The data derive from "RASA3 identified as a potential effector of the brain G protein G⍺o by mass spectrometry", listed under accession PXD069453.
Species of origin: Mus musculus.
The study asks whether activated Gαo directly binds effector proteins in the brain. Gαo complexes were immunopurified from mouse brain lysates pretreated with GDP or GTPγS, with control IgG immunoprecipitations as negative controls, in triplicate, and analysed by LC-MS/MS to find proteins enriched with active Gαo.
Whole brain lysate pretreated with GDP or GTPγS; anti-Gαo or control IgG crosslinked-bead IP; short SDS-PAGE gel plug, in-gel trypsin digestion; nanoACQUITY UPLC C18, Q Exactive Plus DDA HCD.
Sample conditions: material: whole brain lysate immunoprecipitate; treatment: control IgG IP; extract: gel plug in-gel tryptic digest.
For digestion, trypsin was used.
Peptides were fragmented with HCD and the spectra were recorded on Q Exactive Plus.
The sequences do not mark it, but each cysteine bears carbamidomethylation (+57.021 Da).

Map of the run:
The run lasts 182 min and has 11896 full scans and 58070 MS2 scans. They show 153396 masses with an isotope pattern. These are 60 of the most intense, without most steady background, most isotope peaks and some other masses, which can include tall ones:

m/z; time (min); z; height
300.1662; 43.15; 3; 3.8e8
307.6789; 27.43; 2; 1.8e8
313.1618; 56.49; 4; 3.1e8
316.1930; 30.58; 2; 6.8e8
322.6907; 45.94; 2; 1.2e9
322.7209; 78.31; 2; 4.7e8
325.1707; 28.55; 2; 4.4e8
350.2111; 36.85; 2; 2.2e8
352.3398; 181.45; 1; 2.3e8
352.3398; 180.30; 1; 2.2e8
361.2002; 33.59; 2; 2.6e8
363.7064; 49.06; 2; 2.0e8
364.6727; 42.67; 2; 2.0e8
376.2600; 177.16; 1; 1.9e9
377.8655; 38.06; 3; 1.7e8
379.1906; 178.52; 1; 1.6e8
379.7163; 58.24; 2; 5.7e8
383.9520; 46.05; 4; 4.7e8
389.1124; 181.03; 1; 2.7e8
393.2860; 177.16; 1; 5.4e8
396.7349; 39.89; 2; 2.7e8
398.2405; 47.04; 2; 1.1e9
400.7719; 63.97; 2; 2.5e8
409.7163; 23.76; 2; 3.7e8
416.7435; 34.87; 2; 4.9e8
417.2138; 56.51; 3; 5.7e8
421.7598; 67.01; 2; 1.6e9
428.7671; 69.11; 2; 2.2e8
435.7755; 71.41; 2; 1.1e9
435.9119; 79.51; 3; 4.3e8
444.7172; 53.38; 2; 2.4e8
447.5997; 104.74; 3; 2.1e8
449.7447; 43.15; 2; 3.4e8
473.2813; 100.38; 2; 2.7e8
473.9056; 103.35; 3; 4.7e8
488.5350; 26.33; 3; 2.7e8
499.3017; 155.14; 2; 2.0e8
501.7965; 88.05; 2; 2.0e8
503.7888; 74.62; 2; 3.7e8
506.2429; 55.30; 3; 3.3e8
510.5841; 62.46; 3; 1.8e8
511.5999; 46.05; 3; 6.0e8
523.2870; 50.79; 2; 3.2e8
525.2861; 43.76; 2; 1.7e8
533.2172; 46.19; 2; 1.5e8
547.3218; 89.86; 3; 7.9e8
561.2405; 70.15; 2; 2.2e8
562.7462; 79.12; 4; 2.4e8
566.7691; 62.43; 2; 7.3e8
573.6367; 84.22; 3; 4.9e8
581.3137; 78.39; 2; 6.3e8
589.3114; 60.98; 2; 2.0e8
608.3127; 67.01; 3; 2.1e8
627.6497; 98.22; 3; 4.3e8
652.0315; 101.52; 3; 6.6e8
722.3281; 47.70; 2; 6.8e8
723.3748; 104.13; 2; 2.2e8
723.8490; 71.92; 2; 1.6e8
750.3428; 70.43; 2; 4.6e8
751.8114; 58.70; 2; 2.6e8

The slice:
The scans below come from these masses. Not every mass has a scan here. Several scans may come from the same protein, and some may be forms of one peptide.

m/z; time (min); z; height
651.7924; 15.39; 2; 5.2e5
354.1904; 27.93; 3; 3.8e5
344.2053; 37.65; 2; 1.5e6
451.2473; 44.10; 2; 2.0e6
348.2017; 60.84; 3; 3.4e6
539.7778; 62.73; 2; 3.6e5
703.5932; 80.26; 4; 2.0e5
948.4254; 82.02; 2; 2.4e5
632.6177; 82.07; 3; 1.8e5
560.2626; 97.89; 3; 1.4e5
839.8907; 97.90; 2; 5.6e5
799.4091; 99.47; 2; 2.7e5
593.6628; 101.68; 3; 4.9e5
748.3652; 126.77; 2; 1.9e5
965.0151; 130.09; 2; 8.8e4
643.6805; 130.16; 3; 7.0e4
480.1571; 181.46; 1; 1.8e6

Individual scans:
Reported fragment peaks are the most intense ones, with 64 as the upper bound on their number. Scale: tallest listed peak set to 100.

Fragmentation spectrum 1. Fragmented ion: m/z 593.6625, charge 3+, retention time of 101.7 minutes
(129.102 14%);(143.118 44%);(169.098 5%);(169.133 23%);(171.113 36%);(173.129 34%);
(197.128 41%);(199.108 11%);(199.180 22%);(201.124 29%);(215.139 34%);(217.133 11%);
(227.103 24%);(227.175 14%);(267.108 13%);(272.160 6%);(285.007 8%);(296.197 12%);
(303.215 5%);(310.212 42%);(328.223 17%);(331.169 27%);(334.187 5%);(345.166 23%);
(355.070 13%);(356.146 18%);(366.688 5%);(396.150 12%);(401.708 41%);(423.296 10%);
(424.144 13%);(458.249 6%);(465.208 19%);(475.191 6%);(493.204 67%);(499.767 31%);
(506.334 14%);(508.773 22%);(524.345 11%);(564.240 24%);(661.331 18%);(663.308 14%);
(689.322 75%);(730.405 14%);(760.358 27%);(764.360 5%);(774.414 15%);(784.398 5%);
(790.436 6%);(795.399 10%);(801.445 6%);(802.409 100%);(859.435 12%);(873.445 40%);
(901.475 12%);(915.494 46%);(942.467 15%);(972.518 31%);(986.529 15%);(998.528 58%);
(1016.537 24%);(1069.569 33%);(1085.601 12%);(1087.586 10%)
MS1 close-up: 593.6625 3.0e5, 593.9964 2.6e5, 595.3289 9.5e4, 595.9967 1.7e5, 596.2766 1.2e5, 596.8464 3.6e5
Fragment annotation: nothing assigned
Putative IDs: no peptide assigned

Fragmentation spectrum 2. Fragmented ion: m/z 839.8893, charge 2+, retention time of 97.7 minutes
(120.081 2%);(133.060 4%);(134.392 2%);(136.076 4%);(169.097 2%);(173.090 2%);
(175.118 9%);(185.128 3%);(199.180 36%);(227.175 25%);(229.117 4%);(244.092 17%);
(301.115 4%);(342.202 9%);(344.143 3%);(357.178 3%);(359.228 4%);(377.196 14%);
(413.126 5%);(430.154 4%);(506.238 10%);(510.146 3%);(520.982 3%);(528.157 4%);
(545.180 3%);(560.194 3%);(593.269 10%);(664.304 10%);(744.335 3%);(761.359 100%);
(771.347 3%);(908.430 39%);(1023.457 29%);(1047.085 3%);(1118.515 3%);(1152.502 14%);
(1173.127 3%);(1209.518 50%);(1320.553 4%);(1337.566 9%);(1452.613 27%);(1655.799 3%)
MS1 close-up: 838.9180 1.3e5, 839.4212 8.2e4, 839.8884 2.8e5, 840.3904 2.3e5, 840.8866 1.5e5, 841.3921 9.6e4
Fragment annotation: 175.12 (y1 +R), 377.20 (y3 +MA), 506.24 (y4 +E), 593.27 (y5 +S), 664.30 (y6 +A), 761.36 (y7 +P), 908.43 (y8 +F), 1023.46 (y9 +D), 1152.50 (y10 +E), 1209.52 (y11 +G), 1337.57 (y12 +Q), 1452.61 (y13 +D), 227.18 (b2 +IL), 342.20 (b3 +D), 771.35 (b7), 744.34 (y7-NH3), 1320.55 (y12-NH3), 199.18 (a2), 169.10 (internal PA), 229.12 (internal LD), 244.09 (internal DQ), 301.12 (internal DQG), 357.18 (internal LDQ), 430.15 (internal DQGE), 120.08 (F immonium)
Putative IDs: {"ILDQGEDFPASEMAR": "99%"}

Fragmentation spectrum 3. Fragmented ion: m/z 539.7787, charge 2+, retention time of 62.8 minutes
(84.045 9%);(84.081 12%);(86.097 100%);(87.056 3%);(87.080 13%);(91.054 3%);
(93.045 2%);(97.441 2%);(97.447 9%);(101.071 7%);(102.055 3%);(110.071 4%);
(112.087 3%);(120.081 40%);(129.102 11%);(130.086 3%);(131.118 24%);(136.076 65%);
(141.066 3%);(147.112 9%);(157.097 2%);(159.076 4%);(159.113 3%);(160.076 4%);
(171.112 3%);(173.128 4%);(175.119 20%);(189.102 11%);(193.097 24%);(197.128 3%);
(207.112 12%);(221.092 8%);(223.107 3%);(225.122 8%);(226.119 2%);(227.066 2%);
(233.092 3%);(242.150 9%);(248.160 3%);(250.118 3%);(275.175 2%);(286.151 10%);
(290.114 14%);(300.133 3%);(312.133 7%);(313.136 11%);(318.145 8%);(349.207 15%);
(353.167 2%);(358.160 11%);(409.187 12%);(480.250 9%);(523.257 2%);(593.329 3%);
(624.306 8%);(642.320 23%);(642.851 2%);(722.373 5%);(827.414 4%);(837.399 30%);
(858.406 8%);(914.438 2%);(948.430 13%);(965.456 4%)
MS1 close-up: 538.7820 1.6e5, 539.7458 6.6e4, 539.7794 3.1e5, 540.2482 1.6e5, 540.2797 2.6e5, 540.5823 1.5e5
Fragment annotation: 147.11 (y1 +K), 248.16 (y2 +T), 349.21 (y3 +T), 480.25 (y4 +M), 593.33 (y5 +L), 722.37 (y6 +E), 837.40 (y7 +D), 965.46 (y8 +Q), 242.15 (b2 +LQ), 129.10 (y1-H2O), 130.09 (y1-NH3), 948.43 (y8-NH3), 225.12 (b2-NH3), 358.16 (internal DEL), 84.05 (E-H2O immonium), 84.08 (K-NH3 immonium), 86.10 (L/I immonium), 101.07 (Q immonium), 102.06 (E immonium)
Putative IDs: {"LQDELMTTK": "99%"}

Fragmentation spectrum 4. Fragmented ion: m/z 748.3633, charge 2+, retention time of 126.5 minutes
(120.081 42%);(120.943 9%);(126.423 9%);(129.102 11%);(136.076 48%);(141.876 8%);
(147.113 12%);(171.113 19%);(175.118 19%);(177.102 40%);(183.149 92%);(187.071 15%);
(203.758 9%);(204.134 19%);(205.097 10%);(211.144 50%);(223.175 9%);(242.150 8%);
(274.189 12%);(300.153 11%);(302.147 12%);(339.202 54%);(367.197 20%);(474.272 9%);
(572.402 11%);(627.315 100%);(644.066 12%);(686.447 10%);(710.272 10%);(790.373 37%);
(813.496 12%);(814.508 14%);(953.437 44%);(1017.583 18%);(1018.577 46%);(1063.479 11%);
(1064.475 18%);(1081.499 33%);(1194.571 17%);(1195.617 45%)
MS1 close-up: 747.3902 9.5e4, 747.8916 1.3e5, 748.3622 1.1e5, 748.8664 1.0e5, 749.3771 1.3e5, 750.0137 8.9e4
Fragment annotation: 147.11 (y1 +K), 204.13 (y2 +G), 367.20 (y3 +Y), 627.32 (y5 +PY), 790.37 (y6 +Y), 953.44 (y7 +Y), 1081.50 (y8 +Q), 1194.57 (y9 +L), 205.10 (b2 +GF), 302.15 (b3 +P), 129.10 (y1-H2O), 1064.48 (y8-NH3), 177.10 (a2), 183.15 (internal PL-CO), 211.14 (internal PL), 242.15 (internal LQ), 339.20 (internal PLQ), 120.08 (F immonium), 136.08 (Y immonium)
Putative IDs: {"GFPLQYYPYYGK": "99%"}

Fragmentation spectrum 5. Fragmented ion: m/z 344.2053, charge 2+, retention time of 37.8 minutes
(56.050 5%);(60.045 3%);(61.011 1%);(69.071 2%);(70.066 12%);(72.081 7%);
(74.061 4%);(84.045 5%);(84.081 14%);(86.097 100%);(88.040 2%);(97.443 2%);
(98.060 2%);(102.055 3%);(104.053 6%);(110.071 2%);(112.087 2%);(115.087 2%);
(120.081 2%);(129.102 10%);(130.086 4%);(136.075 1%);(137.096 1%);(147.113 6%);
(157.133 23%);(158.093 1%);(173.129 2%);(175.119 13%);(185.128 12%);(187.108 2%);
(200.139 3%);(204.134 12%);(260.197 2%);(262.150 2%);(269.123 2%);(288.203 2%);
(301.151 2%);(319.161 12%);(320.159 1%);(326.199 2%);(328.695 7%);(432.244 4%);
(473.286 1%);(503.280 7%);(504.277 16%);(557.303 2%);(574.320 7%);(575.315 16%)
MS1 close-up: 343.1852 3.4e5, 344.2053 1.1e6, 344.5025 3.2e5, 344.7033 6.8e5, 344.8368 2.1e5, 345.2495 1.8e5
Fragment annotation: 147.11 (y1 +K), 204.13 (y2 +G), 432.24 (y4 +VE), 503.28 (y5 +A), 185.13 (b2 +AL), 129.10 (y1-H2O), 130.09 (y1-NH3), 187.11 (y2-NH3), 157.13 (a2), 72.08 (V immonium), 84.05 (E-H2O immonium), 84.08 (K-NH3 immonium), 86.10 (L/I immonium), 102.06 (E immonium)
Putative IDs: {"ALAVEGK": "60%"}

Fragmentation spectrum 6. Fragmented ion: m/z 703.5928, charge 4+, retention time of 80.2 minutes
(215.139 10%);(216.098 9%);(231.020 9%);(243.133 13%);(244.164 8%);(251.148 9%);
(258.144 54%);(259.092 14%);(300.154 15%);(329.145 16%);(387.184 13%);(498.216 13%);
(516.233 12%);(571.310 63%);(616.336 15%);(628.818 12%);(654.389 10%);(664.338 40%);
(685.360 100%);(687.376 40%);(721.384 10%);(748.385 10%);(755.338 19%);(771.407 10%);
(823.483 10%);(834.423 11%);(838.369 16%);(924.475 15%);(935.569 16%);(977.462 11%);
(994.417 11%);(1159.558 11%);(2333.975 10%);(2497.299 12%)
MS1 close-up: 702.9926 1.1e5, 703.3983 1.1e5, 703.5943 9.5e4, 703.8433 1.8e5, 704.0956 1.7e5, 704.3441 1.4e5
Fragment annotation: 571.31 (y11 2+), 628.82 (y12 2+ +N[+0.9840]), 664.34 (y13 2+ +A), 771.41 (y15 2+ +TL), 258.14 (b3 +SGL), 387.18 (b4 +E), 516.23 (b5 +E), 498.22 (b5-H2O), 300.15 (internal GLE)
Putative IDs: {"SGLEEPGKDGDGQTLAN[+0.9840]GLGPVGESNRR": "90%"}

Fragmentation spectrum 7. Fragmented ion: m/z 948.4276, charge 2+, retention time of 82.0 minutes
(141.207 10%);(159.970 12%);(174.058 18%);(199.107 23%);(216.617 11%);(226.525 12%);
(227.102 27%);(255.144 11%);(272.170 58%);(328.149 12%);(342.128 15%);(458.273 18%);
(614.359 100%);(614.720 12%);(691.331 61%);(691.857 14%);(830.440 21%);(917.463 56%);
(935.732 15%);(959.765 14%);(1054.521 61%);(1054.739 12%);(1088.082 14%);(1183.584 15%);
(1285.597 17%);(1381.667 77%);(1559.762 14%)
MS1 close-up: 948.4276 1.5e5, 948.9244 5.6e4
Fragment annotation: 272.17 (y2 +PR), 458.27 (y4 +SV), 614.36 (y6 +GV), 830.44 (y8 +TD), 917.46 (y9 +S), 1054.52 (y10 +H), 1183.58 (y11 +E), 1381.67 (y13 +PT), 691.33 (y13 2+), 174.06 (b1 +[+42.0106]-M), 255.14 (y2-NH3), 199.11 (internal PT), 227.10 (internal PE), 328.15 (internal EPT), 342.13 (internal DPE)
Putative IDs: {"[+42.0106]-MDPEPTEHSTDGVSVPR": "99%"}

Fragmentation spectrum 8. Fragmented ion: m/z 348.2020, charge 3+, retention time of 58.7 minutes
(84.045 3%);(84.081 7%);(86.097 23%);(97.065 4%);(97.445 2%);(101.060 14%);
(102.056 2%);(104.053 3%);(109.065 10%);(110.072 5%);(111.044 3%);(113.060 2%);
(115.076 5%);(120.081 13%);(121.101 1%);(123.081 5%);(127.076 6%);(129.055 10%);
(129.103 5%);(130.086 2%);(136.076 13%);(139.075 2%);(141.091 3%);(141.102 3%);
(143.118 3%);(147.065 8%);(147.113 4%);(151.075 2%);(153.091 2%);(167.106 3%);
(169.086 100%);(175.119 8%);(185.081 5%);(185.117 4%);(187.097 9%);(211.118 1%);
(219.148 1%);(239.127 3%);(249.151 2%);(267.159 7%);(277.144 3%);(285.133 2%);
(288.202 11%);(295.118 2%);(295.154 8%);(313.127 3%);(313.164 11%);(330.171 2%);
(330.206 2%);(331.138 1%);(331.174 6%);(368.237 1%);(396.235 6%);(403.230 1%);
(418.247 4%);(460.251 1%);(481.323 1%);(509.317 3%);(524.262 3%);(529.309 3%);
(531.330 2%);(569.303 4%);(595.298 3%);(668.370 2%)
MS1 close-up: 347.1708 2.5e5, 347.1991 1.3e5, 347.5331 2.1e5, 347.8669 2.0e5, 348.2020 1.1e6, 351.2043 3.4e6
Fragment annotation: 175.12 (y1 +R), 288.20 (y2 +L), 84.05 (E-H2O immonium), 86.10 (L/I immonium), 102.06 (E immonium)
Putative IDs: {"SLPGSALELR": "40%"}

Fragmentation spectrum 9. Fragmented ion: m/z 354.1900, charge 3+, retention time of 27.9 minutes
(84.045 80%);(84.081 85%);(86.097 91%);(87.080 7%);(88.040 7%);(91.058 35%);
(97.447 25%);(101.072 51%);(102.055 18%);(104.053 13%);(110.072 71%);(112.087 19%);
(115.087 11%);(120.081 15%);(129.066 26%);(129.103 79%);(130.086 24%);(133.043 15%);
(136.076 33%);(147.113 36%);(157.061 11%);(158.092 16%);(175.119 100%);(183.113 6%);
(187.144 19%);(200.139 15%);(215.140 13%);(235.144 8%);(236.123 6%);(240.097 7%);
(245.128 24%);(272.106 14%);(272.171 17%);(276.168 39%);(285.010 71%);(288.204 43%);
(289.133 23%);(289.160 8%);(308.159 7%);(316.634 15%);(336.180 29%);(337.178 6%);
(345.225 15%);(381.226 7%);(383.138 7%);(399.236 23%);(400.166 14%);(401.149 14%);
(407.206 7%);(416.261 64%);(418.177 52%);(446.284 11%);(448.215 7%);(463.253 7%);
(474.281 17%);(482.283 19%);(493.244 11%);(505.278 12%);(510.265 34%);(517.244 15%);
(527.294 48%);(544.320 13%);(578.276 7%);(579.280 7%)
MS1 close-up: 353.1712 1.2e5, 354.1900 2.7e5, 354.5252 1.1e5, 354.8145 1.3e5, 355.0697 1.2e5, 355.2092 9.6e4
Fragment annotation: 175.12 (y1 +R), 288.20 (y2 +I), 416.26 (y3 +Q), 544.32 (y4 +Q), 289.13 (b2 +CK), 418.18 (b3 +E), 517.24 (b4 +V), 158.09 (y1-NH3), 399.24 (y3-NH3), 527.29 (y4-NH3), 272.11 (b2-NH3), 400.17 (b3-H2O), 401.15 (b3-NH3), 133.04 (a1), 84.05 (E-H2O immonium), 84.08 (K-NH3 immonium), 86.10 (L/I immonium), 101.07 (Q immonium), 102.06 (E immonium), 112.09 (R-NH3 immonium)
Putative IDs: {"CKEVQQIR": "99%"}

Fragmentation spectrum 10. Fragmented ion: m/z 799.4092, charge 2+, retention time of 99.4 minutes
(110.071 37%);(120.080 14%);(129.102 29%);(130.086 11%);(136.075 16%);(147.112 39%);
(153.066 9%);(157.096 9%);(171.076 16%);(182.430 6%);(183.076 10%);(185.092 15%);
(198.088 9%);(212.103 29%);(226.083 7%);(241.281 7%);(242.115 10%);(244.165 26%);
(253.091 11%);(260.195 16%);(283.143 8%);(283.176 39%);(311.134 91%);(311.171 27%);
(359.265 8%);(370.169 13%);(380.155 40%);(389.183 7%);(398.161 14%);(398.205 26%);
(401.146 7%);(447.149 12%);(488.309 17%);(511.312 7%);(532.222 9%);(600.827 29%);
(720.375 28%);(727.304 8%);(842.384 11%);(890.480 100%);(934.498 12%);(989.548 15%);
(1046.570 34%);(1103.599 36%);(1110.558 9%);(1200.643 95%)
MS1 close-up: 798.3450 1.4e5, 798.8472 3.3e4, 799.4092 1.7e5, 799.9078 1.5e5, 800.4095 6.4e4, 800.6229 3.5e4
Fragment annotation: 147.11 (y1 +K), 260.20 (y2 +L), 359.27 (y3 +V), 488.31 (y4 +E), 890.48 (y8), 989.55 (y9 +V), 1046.57 (y10 +G), 1103.60 (y11 +G), 1200.64 (y12 +P), 600.83 (y12 2+), 183.08 (b2 +[-17.0265]-QA), 311.13 (b3 +Q), 398.16 (b4 +S), 129.10 (y1-H2O), 130.09 (y1-NH3), 380.16 (b4-H2O), 283.14 (a3), 370.17 (a4), 157.10 (internal GV), 185.09 (internal SP), 212.10 (internal PGG), 242.12 (internal SPG), 311.17 (internal PGGV), 398.21 (internal PGGVS)
Putative IDs: {"[-17.0265]-QAQSPGGVSSEVEVLK": "99%"}

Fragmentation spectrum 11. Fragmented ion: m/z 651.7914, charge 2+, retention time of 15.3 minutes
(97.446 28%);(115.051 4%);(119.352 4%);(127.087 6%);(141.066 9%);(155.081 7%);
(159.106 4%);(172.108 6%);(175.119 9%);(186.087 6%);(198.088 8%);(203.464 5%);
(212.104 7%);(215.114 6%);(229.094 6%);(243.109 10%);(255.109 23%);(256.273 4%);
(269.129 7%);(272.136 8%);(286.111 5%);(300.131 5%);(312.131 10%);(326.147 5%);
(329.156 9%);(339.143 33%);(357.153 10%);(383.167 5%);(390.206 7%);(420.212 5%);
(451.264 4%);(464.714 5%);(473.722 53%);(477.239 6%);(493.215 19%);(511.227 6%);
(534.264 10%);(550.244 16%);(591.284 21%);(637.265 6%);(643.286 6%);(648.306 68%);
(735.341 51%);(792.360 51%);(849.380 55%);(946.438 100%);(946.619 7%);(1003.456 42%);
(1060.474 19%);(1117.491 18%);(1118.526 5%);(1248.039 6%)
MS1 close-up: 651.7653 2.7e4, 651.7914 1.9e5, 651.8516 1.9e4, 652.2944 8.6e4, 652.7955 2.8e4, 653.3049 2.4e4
Fragment annotation: 175.12 (y1 +R), 390.21 (y3 +SQ), 477.24 (y4 +S), 534.26 (y5 +G), 591.28 (y6 +G), 648.31 (y7 +G), 735.34 (y8 +S), 792.36 (y9 +G), 849.38 (y10 +G), 946.44 (y11 +P), 473.72 (y11 2+), 1003.46 (y12 +G), 1060.47 (y13 +G), 1117.49 (y14 +G), 115.05 (b2 +GG), 186.09 (b3 +A), 243.11 (b4 +G), 300.13 (b5 +G), 357.15 (b6 +G), 511.23 (b8 +PG), 464.71 (y11-H2O 2+), 339.14 (b6-H2O), 493.22 (b8-H2O), 550.24 (b9-H2O), 637.27 (b10-H2O), 215.11 (a4), 272.14 (a5), 329.16 (a6), 643.29 (precursor-NH3 2+), 127.09 (internal GP-CO), 155.08 (internal GP), 212.10 (internal GGP)
Putative IDs: {"GGAGGGPGGSGGGSSQR": "99%"}

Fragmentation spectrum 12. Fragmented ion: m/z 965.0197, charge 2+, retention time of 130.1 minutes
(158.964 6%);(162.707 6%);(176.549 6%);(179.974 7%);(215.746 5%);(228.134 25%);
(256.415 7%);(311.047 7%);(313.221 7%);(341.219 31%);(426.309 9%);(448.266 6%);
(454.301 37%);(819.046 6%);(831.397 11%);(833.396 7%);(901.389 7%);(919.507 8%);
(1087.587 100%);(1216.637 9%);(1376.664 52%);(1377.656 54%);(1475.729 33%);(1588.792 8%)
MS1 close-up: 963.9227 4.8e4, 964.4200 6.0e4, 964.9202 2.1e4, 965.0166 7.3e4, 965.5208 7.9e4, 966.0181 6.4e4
Fragment annotation: 919.51 (y9), 1087.59 (y11 +PA), 1216.64 (y12 +E), 1376.66 (y13 +C), 1475.73 (y14 +V), 228.13 (b3 +AGV), 341.22 (b4 +L), 454.30 (b5 +L), 313.22 (a4), 426.31 (a5), 1377.66 (y13 isotope)
Putative IDs: {"AGVLLVCEPAGPVYTGGLR": "90%"}

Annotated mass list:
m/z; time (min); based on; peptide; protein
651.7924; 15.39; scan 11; GGAGGGPGGSGGGSSQR; Pacs1
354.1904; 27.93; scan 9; CKEVQQIR; Map1lc3a
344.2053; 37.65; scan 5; ALAVEGK (uncertain); Sptbn1, if the peptide is right
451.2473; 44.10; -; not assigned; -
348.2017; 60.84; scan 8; SLPGSALELR (only a guess); Ppfia3, if the peptide is right
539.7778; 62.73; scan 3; LQDELMTTK; Ppp1r21
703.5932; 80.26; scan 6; SGLEEPGKDGDGQTLAN[+0.9840]GLGPVGESNRR; Ppfia3
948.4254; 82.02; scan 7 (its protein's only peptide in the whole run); [+42.0106]-MDPEPTEHSTDGVSVPR; Slc3a2 (rests on one peptide)
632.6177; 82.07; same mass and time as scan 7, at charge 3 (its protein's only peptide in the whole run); [+42.0106]-MDPEPTEHSTDGVSVPR; Slc3a2 (rests on one peptide)
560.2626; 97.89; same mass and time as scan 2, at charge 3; ILDQGEDFPASEMAR; Erp29
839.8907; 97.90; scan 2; ILDQGEDFPASEMAR; Erp29
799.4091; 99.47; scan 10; [-17.0265]-QAQSPGGVSSEVEVLK; Ppfia3
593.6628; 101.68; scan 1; not assigned; -
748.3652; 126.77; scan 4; GFPLQYYPYYGK; Atp1b1
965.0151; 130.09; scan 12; AGVLLVCEPAGPVYTGGLR; Lipt2
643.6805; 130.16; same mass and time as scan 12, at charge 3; AGVLLVCEPAGPVYTGGLR; Lipt2
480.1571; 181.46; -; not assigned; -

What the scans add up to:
- Scans 6 and 10: 2 peptides of Liprin-alpha-3 (Ppfia3, P60469). These scans cover residues 139-154 and 207-234 of its 1194 residues. Scan 8 may belong here too.